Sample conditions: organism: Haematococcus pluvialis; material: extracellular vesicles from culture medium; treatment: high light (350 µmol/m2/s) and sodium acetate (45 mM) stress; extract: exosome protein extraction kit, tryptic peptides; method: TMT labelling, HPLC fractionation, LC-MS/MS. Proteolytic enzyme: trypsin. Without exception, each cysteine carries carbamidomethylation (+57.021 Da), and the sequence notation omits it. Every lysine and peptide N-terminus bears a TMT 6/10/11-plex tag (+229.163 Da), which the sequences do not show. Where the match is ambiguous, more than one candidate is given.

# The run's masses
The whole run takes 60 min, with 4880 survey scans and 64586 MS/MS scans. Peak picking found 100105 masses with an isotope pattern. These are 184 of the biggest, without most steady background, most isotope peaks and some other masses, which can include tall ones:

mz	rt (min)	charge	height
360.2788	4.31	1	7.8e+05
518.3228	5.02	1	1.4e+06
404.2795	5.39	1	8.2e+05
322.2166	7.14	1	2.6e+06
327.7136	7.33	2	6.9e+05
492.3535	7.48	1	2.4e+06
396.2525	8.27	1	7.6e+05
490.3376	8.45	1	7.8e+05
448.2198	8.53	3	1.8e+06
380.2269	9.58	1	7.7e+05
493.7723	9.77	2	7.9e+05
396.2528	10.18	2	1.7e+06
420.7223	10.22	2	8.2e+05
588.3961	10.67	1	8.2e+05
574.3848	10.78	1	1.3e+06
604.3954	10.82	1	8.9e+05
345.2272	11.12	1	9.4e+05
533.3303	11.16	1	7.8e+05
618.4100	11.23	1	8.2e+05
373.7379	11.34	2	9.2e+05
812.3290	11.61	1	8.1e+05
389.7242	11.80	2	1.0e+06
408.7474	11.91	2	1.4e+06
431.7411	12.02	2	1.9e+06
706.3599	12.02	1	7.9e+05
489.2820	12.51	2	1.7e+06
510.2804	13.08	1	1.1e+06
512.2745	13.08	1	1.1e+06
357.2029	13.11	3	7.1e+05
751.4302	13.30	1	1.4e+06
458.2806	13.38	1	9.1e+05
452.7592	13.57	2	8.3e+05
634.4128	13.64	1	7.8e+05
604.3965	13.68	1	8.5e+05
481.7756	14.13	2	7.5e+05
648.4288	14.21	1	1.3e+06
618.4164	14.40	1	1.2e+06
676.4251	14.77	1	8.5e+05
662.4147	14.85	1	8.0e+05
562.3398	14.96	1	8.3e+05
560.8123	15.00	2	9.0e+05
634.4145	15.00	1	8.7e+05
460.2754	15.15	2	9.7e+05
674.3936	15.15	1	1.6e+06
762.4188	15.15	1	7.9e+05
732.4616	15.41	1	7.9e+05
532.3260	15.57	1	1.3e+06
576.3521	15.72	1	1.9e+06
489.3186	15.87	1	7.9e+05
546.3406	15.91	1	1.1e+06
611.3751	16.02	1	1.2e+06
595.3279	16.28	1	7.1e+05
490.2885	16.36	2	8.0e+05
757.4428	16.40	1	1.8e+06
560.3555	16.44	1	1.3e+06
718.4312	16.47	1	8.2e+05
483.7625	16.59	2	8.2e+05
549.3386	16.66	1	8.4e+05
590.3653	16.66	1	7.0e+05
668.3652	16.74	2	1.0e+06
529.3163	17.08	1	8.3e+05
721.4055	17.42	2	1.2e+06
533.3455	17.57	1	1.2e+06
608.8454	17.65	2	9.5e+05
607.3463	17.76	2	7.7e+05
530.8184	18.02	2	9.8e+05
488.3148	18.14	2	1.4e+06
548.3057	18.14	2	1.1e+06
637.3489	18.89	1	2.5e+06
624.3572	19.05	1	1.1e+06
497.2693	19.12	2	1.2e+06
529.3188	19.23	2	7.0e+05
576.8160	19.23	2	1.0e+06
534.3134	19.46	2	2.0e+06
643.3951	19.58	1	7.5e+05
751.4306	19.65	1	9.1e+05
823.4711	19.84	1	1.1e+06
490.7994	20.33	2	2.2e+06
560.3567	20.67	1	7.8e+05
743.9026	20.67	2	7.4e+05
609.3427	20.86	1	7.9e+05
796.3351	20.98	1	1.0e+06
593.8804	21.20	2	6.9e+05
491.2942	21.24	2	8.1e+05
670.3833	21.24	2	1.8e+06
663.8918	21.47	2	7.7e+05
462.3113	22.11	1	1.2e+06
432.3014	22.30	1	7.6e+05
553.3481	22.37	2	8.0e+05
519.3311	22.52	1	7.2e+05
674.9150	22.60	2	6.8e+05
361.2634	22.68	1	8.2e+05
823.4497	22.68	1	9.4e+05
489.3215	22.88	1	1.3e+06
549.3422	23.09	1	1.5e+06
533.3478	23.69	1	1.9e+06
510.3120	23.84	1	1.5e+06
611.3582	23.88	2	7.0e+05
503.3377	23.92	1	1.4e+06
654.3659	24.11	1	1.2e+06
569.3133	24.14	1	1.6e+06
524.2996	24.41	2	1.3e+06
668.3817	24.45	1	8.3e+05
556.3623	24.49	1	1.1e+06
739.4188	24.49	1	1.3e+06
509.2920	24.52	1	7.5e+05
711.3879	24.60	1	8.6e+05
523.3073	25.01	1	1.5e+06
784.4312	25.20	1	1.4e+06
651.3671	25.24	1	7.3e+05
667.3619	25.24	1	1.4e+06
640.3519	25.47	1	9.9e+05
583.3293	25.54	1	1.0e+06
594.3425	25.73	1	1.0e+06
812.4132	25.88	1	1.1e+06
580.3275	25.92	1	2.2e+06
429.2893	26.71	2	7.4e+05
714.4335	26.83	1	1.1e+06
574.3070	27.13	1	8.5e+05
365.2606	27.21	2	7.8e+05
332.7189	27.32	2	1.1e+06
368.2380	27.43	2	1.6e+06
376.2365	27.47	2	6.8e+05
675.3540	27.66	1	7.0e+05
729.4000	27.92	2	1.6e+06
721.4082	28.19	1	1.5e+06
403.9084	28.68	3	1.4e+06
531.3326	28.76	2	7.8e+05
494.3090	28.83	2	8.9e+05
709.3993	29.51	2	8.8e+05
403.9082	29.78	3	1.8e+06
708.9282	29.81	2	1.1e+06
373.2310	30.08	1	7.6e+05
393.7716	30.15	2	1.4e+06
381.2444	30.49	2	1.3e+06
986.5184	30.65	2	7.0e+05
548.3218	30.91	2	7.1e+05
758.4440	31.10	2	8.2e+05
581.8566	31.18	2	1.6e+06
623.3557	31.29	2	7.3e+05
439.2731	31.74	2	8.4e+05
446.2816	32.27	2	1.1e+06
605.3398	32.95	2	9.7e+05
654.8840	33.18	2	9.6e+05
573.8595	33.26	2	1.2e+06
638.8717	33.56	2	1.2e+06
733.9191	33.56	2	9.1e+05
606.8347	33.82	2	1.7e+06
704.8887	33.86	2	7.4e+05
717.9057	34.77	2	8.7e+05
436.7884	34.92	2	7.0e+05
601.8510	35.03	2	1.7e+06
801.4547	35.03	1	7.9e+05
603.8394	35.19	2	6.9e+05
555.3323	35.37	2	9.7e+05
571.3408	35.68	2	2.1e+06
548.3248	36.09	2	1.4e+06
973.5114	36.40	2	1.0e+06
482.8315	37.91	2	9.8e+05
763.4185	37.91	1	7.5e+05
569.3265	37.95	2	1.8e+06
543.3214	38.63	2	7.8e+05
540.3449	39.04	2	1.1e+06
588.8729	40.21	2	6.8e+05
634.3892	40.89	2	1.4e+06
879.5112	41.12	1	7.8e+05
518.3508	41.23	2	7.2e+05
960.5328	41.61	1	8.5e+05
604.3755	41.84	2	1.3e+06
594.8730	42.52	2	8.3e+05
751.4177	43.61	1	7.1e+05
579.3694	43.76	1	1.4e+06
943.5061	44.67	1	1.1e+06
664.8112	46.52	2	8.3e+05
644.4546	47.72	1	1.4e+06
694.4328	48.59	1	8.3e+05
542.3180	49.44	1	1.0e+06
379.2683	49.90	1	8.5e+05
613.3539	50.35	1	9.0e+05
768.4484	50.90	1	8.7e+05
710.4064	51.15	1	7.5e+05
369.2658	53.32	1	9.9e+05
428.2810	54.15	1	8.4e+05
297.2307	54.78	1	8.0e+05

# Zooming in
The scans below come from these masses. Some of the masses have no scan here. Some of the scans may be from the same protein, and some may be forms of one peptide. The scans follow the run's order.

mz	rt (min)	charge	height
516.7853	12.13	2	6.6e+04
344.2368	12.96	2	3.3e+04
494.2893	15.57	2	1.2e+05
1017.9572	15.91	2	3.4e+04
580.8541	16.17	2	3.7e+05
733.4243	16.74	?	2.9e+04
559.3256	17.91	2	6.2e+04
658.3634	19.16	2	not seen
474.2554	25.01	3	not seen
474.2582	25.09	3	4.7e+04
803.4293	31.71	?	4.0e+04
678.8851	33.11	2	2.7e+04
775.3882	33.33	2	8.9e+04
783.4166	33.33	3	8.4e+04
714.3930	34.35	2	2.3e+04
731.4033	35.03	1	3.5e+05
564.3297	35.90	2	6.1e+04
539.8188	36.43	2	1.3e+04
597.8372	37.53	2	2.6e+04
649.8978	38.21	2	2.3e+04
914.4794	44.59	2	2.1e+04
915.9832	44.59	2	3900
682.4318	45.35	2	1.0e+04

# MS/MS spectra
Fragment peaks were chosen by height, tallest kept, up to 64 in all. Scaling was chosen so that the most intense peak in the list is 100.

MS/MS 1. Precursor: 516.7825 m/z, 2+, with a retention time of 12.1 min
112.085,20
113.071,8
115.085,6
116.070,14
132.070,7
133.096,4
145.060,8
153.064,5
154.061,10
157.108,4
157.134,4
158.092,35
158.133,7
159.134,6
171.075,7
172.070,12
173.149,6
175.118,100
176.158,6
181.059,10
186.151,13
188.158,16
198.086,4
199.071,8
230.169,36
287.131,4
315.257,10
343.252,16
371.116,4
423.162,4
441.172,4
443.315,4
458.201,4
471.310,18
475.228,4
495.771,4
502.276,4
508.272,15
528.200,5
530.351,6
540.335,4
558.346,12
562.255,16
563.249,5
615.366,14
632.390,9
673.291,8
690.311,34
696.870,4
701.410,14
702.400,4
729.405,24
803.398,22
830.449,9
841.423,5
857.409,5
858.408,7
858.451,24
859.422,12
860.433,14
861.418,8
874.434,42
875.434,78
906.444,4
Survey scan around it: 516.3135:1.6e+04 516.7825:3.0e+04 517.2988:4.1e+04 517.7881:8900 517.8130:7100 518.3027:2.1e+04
Candidate: LQSGNER
Estimated confidence: very high, 99%
Fragment ions: y1+ 175.118; y4+ 475.228; y5+ 562.255; y6+ 690.311; b1+ 343.252; b2+ 471.310; b3+ 558.346; b4+ 615.366; b5+ 729.405; b6+ 858.451; y1-H2O+ 157.108; y1-NH3+ 158.092; y2-NH3+ 287.131; y4-NH3+ 458.201; y6-NH3+ 673.291; b3-H2O+ 540.335; b6-NH3+ 841.423; a1+ 315.257; a2+ 443.315; a3+ 530.351; a5+ 701.410; a6+ 830.449; prec-NH3++ 508.272; internal-SG 145.060; internal-GN 172.070; imm. R-NH3 112.085; whole tag 230.169

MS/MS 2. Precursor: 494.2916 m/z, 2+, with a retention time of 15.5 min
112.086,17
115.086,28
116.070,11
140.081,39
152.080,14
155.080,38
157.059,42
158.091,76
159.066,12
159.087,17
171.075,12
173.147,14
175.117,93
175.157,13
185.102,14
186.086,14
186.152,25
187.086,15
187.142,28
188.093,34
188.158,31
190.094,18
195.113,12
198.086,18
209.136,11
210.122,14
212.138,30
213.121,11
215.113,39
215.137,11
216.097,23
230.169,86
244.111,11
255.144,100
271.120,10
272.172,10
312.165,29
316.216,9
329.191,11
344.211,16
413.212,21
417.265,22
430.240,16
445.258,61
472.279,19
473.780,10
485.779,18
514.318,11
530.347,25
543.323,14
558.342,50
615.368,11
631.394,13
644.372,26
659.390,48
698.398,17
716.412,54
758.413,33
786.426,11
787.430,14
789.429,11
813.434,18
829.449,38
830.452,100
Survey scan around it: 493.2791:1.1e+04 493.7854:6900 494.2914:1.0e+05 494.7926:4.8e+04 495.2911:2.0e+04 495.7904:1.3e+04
Candidate: NTLTGPR
Estimated confidence: high, 85%
Fragment ions: y1+ 175.117; y2+ 272.172; y3+ 329.191; y4+ 430.240; y5+ 543.323; y6+ 644.372; b1+ 344.211; b2+ 445.258; b3+ 558.342; b4+ 659.390; b5+ 716.412; y1-NH3+ 158.091; y2-NH3+ 255.144; y3-NH3+ 312.165; y4-NH3+ 413.212; b5-H2O+ 698.398; a1+ 316.216; a2+ 417.265; a3+ 530.347; a4+ 631.394; prec-NH3++ 485.779; internal-GP 155.080; internal-TL-CO 187.142; internal-TL 215.137; imm. R-NH3 112.086; whole tag 230.169

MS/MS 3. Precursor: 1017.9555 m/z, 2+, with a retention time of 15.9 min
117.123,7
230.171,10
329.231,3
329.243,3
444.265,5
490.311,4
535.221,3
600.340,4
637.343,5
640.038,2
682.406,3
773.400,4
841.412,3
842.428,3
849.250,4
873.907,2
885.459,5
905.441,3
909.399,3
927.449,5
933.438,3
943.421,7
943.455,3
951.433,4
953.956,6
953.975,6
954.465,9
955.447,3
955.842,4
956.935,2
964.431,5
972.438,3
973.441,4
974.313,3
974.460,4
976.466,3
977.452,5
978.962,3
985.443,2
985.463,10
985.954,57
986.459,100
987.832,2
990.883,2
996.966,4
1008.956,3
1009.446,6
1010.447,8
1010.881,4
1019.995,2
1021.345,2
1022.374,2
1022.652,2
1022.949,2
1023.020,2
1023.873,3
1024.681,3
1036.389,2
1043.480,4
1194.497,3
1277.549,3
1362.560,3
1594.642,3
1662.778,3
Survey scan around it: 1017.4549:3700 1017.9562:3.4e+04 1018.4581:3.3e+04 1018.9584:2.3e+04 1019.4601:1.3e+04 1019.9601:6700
Candidate: VDGGNTCCTM(ox)GM(ox)NK
Estimated confidence: high, 90%
Fragment ions: y2+ 490.311; y3+ 637.343; y5+ 841.412; b1+ 329.243; b2+ 444.265; b6+ 773.400; b7+ 933.438; b9+ 1194.497; b10-CH4SO+ 1277.549; a7+ 905.441; prec-CH4SO++ 985.954; prec-H2O++ 1008.956; prec-NH3++ 1009.446; whole tag 230.171; prec-CH4SO++ 13C 986.459

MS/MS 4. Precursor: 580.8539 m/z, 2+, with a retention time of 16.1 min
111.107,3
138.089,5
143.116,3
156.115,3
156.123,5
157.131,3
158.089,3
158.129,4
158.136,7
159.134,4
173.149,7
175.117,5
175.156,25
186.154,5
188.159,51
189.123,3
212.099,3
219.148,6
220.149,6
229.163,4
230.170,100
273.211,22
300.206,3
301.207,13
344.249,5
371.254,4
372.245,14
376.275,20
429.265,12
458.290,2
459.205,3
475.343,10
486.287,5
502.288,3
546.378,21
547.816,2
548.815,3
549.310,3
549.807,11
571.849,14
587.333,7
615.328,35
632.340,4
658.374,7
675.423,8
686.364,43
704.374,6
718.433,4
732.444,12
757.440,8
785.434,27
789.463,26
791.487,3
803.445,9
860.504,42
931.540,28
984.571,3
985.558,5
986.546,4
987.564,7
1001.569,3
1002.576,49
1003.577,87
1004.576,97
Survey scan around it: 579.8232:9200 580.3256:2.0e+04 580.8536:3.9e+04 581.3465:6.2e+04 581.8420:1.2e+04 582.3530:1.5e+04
Candidate: AAGGEAVK
Estimated confidence: very high, 99%
Fragment ions: y1+ 376.275; y2+ 475.343; y3+ 546.378; y4+ 675.423; y5+ 732.444; y6+ 789.463; y7+ 860.504; b1+ 301.207; b2+ 372.245; b3+ 429.265; b4+ 486.287; b5+ 615.328; b6+ 686.364; b7+ 785.434; a1+ 273.211; a2+ 344.249; a4+ 458.290; a5+ 587.333; a6+ 658.374; a7+ 757.440; prec-H2O++ 571.849; whole tag 230.170

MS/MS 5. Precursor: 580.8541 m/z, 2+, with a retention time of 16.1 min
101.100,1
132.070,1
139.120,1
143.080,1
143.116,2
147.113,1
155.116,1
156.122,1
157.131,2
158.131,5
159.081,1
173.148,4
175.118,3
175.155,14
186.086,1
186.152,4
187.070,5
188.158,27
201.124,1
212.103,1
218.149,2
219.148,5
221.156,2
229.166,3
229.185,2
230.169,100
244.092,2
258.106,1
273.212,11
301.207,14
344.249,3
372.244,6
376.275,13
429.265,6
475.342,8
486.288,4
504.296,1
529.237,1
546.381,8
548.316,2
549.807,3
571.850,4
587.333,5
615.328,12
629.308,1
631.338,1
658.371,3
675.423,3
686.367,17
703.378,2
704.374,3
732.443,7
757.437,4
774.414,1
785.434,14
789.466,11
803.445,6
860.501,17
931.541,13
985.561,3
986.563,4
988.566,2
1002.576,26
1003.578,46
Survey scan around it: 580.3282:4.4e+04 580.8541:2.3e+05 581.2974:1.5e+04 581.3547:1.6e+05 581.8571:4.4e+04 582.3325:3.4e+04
Same precursor as scan 4 and at about the same time. Recurring here: scan 4's b7+, y1+, y2+, y3+, y4+, y5+, y6+ and y7+.
Candidate: AAGGEAVK
Estimated confidence: very high, 99%
Fragment ions: y1+ 376.275; y2+ 475.342; y3+ 546.381; y4+ 675.423; y5+ 732.443; y6+ 789.466; y7+ 860.501; b1+ 301.207; b2+ 372.244; b3+ 429.265; b4+ 486.288; b5+ 615.328; b6+ 686.367; b7+ 785.434; a1+ 273.212; a2+ 344.249; a5+ 587.333; a6+ 658.371; a7+ 757.437; prec-H2O++ 571.850; internal-AGG 186.086; internal-GGE 244.092; internal-GEA 258.106; whole tag 230.169

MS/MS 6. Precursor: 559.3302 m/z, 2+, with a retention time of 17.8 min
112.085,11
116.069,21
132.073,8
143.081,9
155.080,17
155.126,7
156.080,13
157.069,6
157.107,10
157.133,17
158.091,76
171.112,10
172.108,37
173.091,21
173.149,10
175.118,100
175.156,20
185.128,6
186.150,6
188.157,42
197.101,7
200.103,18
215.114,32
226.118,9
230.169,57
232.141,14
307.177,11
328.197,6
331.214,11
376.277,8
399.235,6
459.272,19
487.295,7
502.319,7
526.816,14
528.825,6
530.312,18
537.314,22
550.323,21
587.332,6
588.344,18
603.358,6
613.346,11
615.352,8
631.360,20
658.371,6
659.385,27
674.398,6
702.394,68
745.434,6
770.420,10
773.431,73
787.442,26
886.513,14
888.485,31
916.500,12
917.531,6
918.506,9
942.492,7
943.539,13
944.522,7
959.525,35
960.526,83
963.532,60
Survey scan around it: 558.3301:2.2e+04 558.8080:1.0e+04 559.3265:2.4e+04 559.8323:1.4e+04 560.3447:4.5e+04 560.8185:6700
Candidate: TQATAALGR
Estimated confidence: very high, 99%
Fragment ions: y1+ 175.118; y2+ 232.141; y5+ 487.295; y6+ 588.344; y7+ 659.385; y8+ 787.442; b1+ 331.214; b2+ 459.272; b3+ 530.312; b4+ 631.360; b5+ 702.394; b6+ 773.431; b7+ 886.513; b8+ 943.539; y1-H2O+ 157.107; y1-NH3+ 158.091; y2-NH3+ 215.114; y3-NH3+ 328.197; y4-NH3+ 399.235; y8-NH3+ 770.420; b4-H2O+ 613.346; a3+ 502.319; a5+ 674.398; a6+ 745.434; prec-H2O++ 550.323; internal-AA 143.081; internal-AT-H2O 155.080; internal-AL-CO 157.133; internal-LG 171.112; internal-QA-CO 172.108; internal-AT 173.091; internal-AL 185.128; internal-QA 200.103; imm. R-NH3 112.085; whole tag 230.169

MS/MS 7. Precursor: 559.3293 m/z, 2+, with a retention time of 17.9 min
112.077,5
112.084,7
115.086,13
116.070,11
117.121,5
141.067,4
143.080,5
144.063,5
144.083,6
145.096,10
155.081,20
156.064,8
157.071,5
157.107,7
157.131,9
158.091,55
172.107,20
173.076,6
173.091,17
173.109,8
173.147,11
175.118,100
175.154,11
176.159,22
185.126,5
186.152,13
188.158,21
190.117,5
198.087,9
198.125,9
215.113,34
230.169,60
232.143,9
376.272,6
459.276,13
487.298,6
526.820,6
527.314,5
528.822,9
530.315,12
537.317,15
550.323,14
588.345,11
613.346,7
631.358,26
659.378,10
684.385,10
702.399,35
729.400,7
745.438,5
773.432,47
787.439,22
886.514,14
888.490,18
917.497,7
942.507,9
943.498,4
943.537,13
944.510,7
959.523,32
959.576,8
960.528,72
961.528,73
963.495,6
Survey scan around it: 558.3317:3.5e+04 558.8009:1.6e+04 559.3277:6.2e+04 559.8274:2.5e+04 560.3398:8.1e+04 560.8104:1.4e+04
The same precursor as scan 6 and at about the same time. Recurring here: scan 6's b7+, b8+, y1+, y2+, y5+, y6+, y7+ and y8+.
Candidate: TQATAALGR
Estimated confidence: very high, 99%
Fragment ions: y1+ 175.118; y2+ 232.143; y5+ 487.298; y6+ 588.345; y7+ 659.378; y8+ 787.439; b2+ 459.276; b3+ 530.315; b4+ 631.358; b5+ 702.399; b6+ 773.432; b7+ 886.514; b8+ 943.537; y1-H2O+ 157.107; y1-NH3+ 158.091; y2-NH3+ 215.113; b4-H2O+ 613.346; b5-H2O+ 684.385; a6+ 745.438; prec-H2O++ 550.323; internal-AA-CO 115.086; internal-AA 143.080; internal-AT-CO 145.096; internal-AT-H2O 155.081; internal-AT 173.091; internal-AL 185.126; whole tag 230.169

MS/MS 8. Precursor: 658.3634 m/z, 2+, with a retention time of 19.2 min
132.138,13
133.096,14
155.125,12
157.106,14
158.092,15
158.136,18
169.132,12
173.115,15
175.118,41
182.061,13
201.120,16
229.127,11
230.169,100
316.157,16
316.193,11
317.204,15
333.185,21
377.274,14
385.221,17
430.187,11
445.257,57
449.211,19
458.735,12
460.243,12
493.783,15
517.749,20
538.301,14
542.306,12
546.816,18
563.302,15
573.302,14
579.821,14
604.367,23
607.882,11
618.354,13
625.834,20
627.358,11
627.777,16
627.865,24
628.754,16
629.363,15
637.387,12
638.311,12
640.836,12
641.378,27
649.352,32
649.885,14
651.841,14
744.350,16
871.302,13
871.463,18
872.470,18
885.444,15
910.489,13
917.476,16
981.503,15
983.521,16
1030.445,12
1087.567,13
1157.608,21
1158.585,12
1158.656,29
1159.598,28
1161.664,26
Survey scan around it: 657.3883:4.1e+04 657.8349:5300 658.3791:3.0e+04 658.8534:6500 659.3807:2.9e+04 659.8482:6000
Candidate: SQPVGGLDSAR
Estimated confidence: very high, 99%
Fragment ions: y1+ 175.118; y3+ 333.185; y9+ 871.463; b1+ 317.204; b2+ 445.257; b3+ 542.306; b4+ 641.378; b8+ 983.521; y1-H2O+ 157.106; y1-NH3+ 158.092; y2-NH3+ 229.127; y3-NH3+ 316.157; y10-H2O+ 981.503; prec-H2O++ 649.352; whole tag 230.169; y9+ 13C 872.470

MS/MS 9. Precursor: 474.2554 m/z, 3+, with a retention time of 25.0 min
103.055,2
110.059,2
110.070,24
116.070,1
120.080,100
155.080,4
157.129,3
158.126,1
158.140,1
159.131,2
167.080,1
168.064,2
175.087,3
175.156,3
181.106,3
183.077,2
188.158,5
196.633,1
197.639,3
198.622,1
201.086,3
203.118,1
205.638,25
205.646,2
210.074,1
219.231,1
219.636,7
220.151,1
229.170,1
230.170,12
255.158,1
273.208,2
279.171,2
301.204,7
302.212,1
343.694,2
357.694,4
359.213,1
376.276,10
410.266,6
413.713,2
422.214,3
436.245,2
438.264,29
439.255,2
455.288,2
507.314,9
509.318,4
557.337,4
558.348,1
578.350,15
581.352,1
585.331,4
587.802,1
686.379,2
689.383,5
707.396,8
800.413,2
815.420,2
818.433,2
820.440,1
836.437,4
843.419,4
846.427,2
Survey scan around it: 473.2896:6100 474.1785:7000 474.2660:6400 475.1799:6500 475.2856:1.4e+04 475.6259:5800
Candidate: NPAMAEAMK
Estimated confidence: high, 90%
Fragment ions: y1+ 376.276; y2+ 507.314; y3+ 578.350; y4+ 707.396; b6+ 843.419; y4-H2O+ 689.383; a6+ 815.420; whole tag 230.170

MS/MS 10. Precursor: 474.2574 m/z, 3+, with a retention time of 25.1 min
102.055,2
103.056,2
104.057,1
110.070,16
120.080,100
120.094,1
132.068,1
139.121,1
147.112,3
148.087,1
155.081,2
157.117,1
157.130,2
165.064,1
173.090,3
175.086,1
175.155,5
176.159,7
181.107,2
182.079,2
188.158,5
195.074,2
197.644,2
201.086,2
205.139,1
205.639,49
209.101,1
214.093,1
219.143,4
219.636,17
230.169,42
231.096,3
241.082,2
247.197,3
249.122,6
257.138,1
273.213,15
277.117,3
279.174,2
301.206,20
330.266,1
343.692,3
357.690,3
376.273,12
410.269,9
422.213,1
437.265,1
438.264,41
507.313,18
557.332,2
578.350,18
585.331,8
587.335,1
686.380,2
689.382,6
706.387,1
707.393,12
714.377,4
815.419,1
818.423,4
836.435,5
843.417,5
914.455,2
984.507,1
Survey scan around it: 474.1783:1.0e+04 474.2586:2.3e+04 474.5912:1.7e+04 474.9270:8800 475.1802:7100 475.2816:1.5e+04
The same precursor as scan 9 and at about the same time. Shared peaks include that scan's b6+, y1+, y2+, y3+ and y4+.
Candidate: NPAMAEAMK
Estimated confidence: high, 95%
Fragment ions: y1+ 376.273; y2+ 507.313; y3+ 578.350; y4+ 707.393; b5+ 714.377; b6+ 843.417; b7+ 914.455; y4-H2O+ 689.382; a5+ 686.380; a6+ 815.419; imm. E 102.055; whole tag 230.169

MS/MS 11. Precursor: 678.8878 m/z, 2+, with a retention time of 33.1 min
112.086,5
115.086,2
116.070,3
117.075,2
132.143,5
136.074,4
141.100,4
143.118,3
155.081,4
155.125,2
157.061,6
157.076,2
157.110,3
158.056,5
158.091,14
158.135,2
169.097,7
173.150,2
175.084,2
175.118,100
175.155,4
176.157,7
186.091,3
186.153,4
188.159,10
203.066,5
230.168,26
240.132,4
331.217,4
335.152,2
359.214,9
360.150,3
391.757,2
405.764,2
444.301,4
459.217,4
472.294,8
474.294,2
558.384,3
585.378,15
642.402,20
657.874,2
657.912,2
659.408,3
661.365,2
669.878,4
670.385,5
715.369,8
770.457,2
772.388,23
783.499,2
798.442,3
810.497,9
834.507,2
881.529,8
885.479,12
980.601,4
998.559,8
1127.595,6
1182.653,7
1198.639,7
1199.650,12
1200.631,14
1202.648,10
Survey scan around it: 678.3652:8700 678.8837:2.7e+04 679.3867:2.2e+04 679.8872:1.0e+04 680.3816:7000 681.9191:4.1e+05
Candidate: ELLGPAAVSDR
Estimated confidence: very high, 99%
Fragment ions: y1+ 175.118; y7+ 715.369; y8+ 772.388; y9+ 885.479; y10+ 998.559; b1+ 359.214; b2+ 472.294; b3+ 585.378; b4+ 642.402; b6+ 810.497; b7+ 881.529; b8+ 980.601; b10+ 1182.653; y1-NH3+ 158.091; y3-NH3+ 360.150; y4-NH3+ 459.217; a1+ 331.217; a2+ 444.301; prec-H2O++ 669.878; prec-NH3++ 670.385; internal-PA-CO 141.100; internal-GP 155.081; internal-PA 169.097; internal-SD 203.066; internal-PAA 240.132; imm. R-NH3 112.086; whole tag 230.168

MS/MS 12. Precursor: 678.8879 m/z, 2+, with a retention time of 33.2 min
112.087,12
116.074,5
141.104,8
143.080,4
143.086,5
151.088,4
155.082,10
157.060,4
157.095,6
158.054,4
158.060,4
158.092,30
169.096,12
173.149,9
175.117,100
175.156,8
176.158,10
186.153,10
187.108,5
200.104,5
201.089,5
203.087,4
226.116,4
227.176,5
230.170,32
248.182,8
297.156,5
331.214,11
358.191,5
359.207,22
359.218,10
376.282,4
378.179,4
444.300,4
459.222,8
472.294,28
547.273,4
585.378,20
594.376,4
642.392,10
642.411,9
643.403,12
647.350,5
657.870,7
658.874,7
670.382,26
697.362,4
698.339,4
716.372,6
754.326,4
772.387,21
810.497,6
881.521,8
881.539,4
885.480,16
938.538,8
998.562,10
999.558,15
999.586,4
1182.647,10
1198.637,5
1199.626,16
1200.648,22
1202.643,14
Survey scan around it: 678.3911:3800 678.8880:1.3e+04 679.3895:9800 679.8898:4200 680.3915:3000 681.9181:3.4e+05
Same precursor as scan 11 and at about the same time. Recurring here: that scan's b4+, b6+, b7+, b10+, y1+, y8+, y9+ and y10+.
Candidate: ELLGPAAVSDR
Estimated confidence: very high, 99%
Fragment ions: y1+ 175.117; y5+ 547.273; y7++ 358.191; y8+ 772.387; y9+ 885.480; y10+ 998.562; b1+ 359.218; b2+ 472.294; b3+ 585.378; b4+ 642.411; b6+ 810.497; b7+ 881.521; b10+ 1182.647; y1-NH3+ 158.092; y4-NH3+ 459.222; y7-H2O+ 697.362; y7-NH3+ 698.339; y8-NH3++ 378.179; a1+ 331.214; a2+ 444.300; prec-NH3++ 670.382; internal-AA 143.080; internal-GP 155.082; internal-PA 169.096; internal-VS 187.108; internal-GPA 226.116; internal-LL 227.176; internal-GPAA 297.156; imm. R-NH3 112.087; whole tag 230.170

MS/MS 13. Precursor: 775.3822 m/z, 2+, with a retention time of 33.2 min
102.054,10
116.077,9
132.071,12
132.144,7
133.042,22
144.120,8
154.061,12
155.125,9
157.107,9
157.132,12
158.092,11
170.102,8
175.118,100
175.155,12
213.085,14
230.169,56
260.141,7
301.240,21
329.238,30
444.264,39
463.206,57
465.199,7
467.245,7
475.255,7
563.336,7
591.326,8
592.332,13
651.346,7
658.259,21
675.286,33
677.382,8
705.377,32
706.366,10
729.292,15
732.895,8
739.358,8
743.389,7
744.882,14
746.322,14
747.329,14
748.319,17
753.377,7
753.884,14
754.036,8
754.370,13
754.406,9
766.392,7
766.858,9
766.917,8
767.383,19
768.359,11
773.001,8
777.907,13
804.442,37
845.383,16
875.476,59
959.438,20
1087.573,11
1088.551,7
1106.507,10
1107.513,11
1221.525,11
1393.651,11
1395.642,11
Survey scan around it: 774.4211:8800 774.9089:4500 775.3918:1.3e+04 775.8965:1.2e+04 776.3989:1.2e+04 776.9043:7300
Candidate: VDFNVAPDCQR
Estimated confidence: very high, 99%
Fragment ions: y1+ 175.118; y3+ 463.206; y5+ 675.286; y6+ 746.322; y7+ 845.383; y8+ 959.438; y9+ 1106.507; y10+ 1221.525; b1+ 329.238; b2+ 444.264; b3+ 591.326; b4+ 705.377; b5+ 804.442; b6+ 875.476; b8+ 1087.573; y1-H2O+ 157.107; y1-NH3+ 158.092; y5-NH3+ 658.259; y6-NH3+ 729.292; a1+ 301.240; a3+ 563.336; a4+ 677.382; prec-H2O++ 766.392; prec-NH3++ 766.858; internal-PD 213.085; imm. C(cam) 133.042; whole tag 230.169; y9+ 13C 1107.513

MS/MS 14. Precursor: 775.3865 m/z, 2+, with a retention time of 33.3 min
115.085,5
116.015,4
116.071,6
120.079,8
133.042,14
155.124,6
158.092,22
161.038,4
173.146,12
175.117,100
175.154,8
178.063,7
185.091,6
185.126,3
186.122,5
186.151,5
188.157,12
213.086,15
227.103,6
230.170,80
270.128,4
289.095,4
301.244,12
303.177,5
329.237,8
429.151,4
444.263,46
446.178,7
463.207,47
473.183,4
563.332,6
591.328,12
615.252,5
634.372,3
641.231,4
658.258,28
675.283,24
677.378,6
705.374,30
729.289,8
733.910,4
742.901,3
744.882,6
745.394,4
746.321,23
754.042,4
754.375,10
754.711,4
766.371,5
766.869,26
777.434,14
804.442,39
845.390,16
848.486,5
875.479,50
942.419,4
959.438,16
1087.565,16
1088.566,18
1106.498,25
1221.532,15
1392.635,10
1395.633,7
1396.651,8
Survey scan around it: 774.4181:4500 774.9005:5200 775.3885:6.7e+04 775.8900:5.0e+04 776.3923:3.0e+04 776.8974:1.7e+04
The same precursor as scan 13 and at about the same time. Shared peaks include that scan's y1+, y3+, y5+, y6+, y7+, y8+, y9+ and y10+.
Candidate: VDFNVAPDCQR
Estimated confidence: very high, 99%
Fragment ions: y1+ 175.117; y2+ 303.177; y3+ 463.207; y5+ 675.283; y6+ 746.321; y7+ 845.390; y8+ 959.438; y9+ 1106.498; y10+ 1221.532; b1+ 329.237; b2+ 444.263; b3+ 591.328; b4+ 705.374; b5+ 804.442; b6+ 875.479; b8+ 1087.565; y1-NH3+ 158.092; y3-NH3+ 446.178; y5-NH3+ 658.258; y6-NH3+ 729.289; y8-NH3+ 942.419; a1+ 301.244; a3+ 563.332; a4+ 677.378; prec-H2O++ 766.371; prec-NH3++ 766.869; internal-PD-CO 185.091; internal-PD 213.086; internal-CQ 289.095; imm. F 120.079; imm. C(cam) 133.042; whole tag 230.170; b8+ 13C 1088.566

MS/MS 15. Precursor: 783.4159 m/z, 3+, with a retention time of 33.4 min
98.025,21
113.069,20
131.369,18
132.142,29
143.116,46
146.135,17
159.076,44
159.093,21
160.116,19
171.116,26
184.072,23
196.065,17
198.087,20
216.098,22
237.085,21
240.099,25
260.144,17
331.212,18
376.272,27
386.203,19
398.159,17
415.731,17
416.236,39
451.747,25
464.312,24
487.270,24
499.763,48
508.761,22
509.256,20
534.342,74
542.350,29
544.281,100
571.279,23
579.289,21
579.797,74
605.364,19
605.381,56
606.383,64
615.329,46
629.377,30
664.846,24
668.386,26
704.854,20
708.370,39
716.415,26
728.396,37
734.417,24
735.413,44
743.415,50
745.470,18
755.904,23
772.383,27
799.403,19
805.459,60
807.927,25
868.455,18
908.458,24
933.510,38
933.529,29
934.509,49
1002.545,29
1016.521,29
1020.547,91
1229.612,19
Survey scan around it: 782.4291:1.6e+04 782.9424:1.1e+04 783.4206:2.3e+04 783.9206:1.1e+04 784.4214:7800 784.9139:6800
Candidate: ALQSGGSADAAAVSGAAEAASK
Estimated confidence: very high, 99%
Fragment ions: y1+ 376.272; y3+ 534.342; y4+ 605.381; y5+ 734.417; y6+ 805.459; y8+ 933.529; y9+ 1020.547; b3+ 542.350; b4+ 629.377; b6+ 743.415; b9+ 1016.521; b12+ 1229.612; y5-H2O+ 716.415; y9-H2O+ 1002.545; b5-H2O+ 668.386; internal-GSA-H2O 198.087; internal-GSA 216.098; internal-LQSG 386.203

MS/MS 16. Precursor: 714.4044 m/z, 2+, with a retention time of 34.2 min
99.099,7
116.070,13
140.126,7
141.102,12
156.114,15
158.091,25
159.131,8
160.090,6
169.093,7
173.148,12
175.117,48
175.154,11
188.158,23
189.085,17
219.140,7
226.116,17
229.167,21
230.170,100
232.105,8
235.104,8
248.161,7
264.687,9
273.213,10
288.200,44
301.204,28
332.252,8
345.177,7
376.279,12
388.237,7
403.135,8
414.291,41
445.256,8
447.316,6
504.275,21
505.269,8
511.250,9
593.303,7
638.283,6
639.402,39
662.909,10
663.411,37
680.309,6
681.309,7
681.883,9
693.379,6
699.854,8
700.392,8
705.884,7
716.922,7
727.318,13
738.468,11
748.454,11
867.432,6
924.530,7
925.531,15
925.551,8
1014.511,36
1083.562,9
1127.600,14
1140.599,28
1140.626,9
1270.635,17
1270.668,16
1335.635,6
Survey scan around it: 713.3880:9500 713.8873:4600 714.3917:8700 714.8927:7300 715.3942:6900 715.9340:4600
Candidate: ALPQVADTDLR
Estimated confidence: very high, 99%
Fragment ions: y1+ 175.117; y2+ 288.200; y4+ 504.275; y9+ 1014.511; y10+ 1127.600; b1+ 301.204; b2+ 414.291; b4+ 639.402; b5+ 738.468; b7+ 924.530; b9+ 1140.599; y1-NH3+ 158.091; a1+ 273.213; prec-NH3++ 705.884; internal-PQVAD 511.250; whole tag 230.170

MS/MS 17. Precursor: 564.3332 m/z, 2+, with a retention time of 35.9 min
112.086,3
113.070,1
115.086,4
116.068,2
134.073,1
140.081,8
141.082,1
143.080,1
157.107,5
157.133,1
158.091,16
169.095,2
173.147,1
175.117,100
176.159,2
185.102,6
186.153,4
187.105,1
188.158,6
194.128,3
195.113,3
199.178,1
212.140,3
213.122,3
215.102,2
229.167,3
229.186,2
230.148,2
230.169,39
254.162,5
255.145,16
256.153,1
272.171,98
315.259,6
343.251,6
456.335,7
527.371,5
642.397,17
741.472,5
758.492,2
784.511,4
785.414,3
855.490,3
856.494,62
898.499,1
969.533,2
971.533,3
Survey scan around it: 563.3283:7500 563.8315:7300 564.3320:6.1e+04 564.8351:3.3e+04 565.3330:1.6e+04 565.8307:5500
Candidate: ILADVDPR
Estimated confidence: very high, 99%
Fragment ions: y1+ 175.117; y2+ 272.171; y7+ 785.414; b1+ 343.251; b2+ 456.335; b3+ 527.371; b4+ 642.397; b5+ 741.472; b6+ 856.494; y1-H2O+ 157.107; y1-NH3+ 158.091; y2-H2O+ 254.162; y2-NH3+ 255.145; a1+ 315.259; internal-DV-CO 187.105; internal-DV 215.102; imm. R-NH3 112.086; whole tag 230.169

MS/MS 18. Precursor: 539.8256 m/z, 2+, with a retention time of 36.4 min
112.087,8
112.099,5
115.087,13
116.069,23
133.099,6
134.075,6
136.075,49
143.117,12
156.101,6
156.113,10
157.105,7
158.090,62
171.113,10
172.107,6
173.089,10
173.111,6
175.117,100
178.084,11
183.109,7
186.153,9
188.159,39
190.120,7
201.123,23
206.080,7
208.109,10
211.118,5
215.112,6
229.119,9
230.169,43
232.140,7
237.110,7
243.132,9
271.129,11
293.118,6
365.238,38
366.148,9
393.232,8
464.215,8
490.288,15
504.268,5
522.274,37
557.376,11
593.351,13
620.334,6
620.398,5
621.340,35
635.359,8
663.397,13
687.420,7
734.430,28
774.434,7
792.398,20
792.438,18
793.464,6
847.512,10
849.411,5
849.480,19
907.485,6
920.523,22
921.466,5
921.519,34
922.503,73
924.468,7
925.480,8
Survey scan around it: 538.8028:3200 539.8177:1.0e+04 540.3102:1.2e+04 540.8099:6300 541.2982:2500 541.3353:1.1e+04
Candidate: YEVILGR
Estimated confidence: moderate, 65%
Fragment ions: y1+ 175.117; y2+ 232.140; y5+ 557.376; b1+ 393.232; b2+ 522.274; b3+ 621.340; b4+ 734.430; b5+ 847.512; y1-NH3+ 158.090; y2-NH3+ 215.112; b2-H2O+ 504.268; a1+ 365.238; a3+ 593.351; imm. R-NH3 112.087; imm. Y 136.075; whole tag 230.169

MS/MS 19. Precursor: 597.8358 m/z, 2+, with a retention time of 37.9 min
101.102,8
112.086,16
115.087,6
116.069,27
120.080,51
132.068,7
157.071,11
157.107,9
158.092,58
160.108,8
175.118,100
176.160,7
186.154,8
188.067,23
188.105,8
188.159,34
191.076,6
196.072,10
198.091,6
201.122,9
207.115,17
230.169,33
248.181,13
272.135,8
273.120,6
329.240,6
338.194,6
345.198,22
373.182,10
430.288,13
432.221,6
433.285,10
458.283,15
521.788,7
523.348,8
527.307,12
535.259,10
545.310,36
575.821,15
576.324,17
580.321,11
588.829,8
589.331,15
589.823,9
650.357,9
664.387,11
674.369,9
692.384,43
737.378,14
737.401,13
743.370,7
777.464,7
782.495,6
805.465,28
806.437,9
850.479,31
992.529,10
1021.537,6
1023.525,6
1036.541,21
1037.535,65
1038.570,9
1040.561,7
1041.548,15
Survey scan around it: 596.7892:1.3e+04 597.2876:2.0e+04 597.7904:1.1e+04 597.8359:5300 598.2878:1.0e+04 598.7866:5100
Candidate: DISFITNR
Estimated confidence: very high, 99%
Fragment ions: y1+ 175.118; y5+ 650.357; y6+ 737.401; y7+ 850.479; b1+ 345.198; b2+ 458.283; b3+ 545.310; b4+ 692.384; b5+ 805.465; y1-H2O+ 157.107; y1-NH3+ 158.092; y2-NH3+ 272.135; y3-NH3+ 373.182; b3-H2O+ 527.307; b4-H2O+ 674.369; a2+ 430.288; a4+ 664.387; prec-H2O++ 588.829; prec-NH3++ 589.331; internal-IS 201.122; imm. R-NH3 112.086; imm. F 120.080; whole tag 230.169

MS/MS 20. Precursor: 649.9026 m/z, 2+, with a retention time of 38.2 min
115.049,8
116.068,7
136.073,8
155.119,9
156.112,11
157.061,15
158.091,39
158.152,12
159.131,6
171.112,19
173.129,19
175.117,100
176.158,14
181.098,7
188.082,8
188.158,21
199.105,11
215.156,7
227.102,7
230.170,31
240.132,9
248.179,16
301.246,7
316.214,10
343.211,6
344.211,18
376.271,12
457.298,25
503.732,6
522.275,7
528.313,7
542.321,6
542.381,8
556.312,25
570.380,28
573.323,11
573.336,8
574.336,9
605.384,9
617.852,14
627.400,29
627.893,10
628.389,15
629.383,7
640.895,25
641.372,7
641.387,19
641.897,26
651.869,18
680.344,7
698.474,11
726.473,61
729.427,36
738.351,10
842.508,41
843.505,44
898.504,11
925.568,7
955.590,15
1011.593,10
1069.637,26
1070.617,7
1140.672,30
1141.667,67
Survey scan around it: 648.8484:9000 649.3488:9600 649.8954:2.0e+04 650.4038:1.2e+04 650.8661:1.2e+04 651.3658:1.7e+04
Candidate: NIIGVPTSIR
Estimated confidence: high, 90%
Fragment ions: y1+ 175.117; y5+ 573.336; y7+ 729.427; y8+ 842.508; y9+ 955.590; b1+ 344.211; b2+ 457.298; b3+ 570.380; b4+ 627.400; b5+ 726.473; b8+ 1011.593; y1-NH3+ 158.091; y5-NH3+ 556.312; a1+ 316.214; a3+ 542.381; a5+ 698.474; prec-H2O++ 640.895; prec-NH3++ 641.387; internal-IG 171.112; whole tag 230.170; y8+ 13C 843.505

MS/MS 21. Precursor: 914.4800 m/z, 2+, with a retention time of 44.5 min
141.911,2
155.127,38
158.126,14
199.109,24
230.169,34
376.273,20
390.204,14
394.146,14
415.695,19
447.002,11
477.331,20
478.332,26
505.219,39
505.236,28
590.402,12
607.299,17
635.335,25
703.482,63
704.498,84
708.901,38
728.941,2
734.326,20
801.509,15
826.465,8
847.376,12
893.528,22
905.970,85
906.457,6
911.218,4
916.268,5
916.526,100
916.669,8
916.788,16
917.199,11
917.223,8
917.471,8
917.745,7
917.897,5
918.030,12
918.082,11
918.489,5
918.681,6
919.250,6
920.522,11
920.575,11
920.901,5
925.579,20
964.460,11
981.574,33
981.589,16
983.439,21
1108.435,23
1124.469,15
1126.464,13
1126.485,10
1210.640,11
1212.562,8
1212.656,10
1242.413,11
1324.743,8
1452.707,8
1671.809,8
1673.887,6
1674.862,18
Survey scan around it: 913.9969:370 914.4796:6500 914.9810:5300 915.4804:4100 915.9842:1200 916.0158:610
Candidate: CDLNDYDLLTK
Estimated confidence: very high, 99%
Fragment ions: y1+ 376.273; y2+ 477.331; y3+ 590.402; y4+ 703.482; y6+ 981.574; y8+ 1210.640; b1+ 390.204; b2+ 505.236; b5+ 847.376; b10+ 1452.707; b7-NH3+ 1108.435; prec-NH3++ 905.970; whole tag 230.169

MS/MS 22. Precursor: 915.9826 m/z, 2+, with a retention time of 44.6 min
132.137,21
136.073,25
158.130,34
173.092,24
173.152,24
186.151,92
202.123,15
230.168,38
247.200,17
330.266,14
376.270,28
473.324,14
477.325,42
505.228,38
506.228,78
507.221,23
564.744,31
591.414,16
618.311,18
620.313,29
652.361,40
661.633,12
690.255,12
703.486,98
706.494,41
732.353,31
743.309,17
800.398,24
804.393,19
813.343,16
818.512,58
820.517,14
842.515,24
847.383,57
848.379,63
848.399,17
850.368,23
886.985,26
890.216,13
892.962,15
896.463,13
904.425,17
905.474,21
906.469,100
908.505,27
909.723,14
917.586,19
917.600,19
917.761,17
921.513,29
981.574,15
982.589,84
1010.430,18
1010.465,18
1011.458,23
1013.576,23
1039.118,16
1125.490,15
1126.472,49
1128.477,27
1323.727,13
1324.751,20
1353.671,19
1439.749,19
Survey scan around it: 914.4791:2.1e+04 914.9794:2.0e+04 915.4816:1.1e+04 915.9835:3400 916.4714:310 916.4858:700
Candidate: CDLNDYDLLTK with an M+3 precursor
Estimated confidence: very high, 99%
Fragment ions: y1+ 376.270; y2+ 477.325; y4+ 703.486; y5+ 818.512; y6+ 981.574; y9+ 1323.727; b2+ 505.228; b3+ 618.311; b4+ 732.353; b5+ 847.383; b6+ 1010.430; b7+ 1125.490; prec-H2O++ 905.474; imm. Y 136.073; whole tag 230.168; b2+ 13C 506.228; b5+ 13C 848.379

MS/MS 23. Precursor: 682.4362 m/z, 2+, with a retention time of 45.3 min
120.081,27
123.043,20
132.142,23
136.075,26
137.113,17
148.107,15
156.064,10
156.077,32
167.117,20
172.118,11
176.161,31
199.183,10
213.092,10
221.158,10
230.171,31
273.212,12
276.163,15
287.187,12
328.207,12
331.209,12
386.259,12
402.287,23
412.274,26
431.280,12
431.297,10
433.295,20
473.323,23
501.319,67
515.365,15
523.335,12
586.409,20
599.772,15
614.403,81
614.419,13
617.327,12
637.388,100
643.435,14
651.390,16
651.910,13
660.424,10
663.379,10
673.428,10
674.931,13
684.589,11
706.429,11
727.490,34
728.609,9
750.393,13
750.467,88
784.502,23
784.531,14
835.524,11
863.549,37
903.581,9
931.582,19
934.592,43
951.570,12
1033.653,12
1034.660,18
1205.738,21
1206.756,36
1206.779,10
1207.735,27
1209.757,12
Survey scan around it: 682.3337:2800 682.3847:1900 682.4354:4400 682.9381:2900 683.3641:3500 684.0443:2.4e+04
Candidate: TVAIIGFGK
Estimated confidence: very high, 99%
Fragment ions: y2+ 433.295; y4+ 637.388; y5+ 750.467; y6+ 863.549; y7+ 934.592; y8+ 1033.653; b3+ 501.319; b4+ 614.403; b5+ 727.490; b6+ 784.502; b7+ 931.582; b2-H2O+ 412.274; a2+ 402.287; a3+ 473.323; a4+ 586.409; a7+ 903.581; prec-H2O++ 673.428; imm. F 120.081; whole tag 230.171

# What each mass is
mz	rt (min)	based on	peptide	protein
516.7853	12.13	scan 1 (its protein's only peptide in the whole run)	LQSGNER	Protein SDA1 (A0A699ZIH2) (rests on one peptide)
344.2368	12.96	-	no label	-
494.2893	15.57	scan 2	NTLTGPR	DUF3707 domain-containing protein (A0A699YWL8)
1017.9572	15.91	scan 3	VDGGNTCCTM(ox)GM(ox)NK	DUF3707 domain-containing protein (A0A699YWL8)
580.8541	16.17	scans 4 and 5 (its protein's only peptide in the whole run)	AAGGEAVK	Ribosomal_L18e/L15P domain-containing protein (A0A699ZAB2) (rests on one peptide)
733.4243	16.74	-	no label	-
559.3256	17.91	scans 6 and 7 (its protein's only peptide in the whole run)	TQATAALGR	Uncharacterized protein (A0A6A0ACZ1) (rests on one peptide)
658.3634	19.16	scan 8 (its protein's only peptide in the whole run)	SQPVGGLDSAR	16S rRNA (uracil(1498)-N(3))-methyltransferase (A0A699ZGN0) (rests on one peptide)
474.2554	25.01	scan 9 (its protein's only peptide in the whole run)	NPAMAEAMK	ANK_REP_REGION domain-containing protein (A0A699Z9F3) (rests on one peptide)
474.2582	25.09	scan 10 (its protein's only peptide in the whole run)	NPAMAEAMK	ANK_REP_REGION domain-containing protein (A0A699Z9F3) (rests on one peptide)
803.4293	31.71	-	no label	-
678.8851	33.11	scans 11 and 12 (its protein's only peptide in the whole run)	ELLGPAAVSDR	Uncharacterized protein (A0A6A0A338) (rests on one peptide)
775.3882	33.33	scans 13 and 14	VDFNVAPDCQR	DUF3707 domain-containing protein (A0A699YWL8)
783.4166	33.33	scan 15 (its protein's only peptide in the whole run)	ALQSGGSADAAAVSGAAEAASK	C2 calcium-dependent membrane targeting (A0A699Z0T6) (rests on one peptide)
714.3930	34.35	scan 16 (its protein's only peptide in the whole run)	ALPQVADTDLR	Uncharacterized protein (A0A699ZSA5) (rests on one peptide)
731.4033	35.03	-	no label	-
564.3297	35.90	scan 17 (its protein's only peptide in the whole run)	ILADVDPR	Arogenate/prephenate dehydrogenase (A0A6A0ACB5) (rests on one peptide)
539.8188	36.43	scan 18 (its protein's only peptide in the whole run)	YEVILGR (uncertain)	FHA domain-containing protein (A0A699ZSX2), if the peptide is right (rests on one peptide)
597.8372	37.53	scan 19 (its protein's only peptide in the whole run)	DISFITNR	Heat shock STI (A0A699ZCU8) (rests on one peptide)
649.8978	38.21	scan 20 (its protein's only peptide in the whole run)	NIIGVPTSIR	ribose-5-phosphate isomerase (A0A699ZNV1) (rests on one peptide)
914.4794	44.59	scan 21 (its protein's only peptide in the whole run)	CDLNDYDLLTK	UDP-glucose 4-epimerase (A0A699Z632) (rests on one peptide)
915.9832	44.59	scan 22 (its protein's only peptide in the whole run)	CDLNDYDLLTK with an M+3 precursor	UDP-glucose 4-epimerase (A0A699Z632) (rests on one peptide)
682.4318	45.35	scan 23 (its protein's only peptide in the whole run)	TVAIIGFGK	D-3-phosphoglycerate dehydrogenase (A0A699YT13) (rests on one peptide)

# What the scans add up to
- Scans 2, 3, 13 and 14: 3 peptides of DUF3707 domain-containing protein (HaLaN_06931, A0A699YWL8, Haematococcus lacustris). These scans cover residues 153-159 and 214-238 of its 326 residues.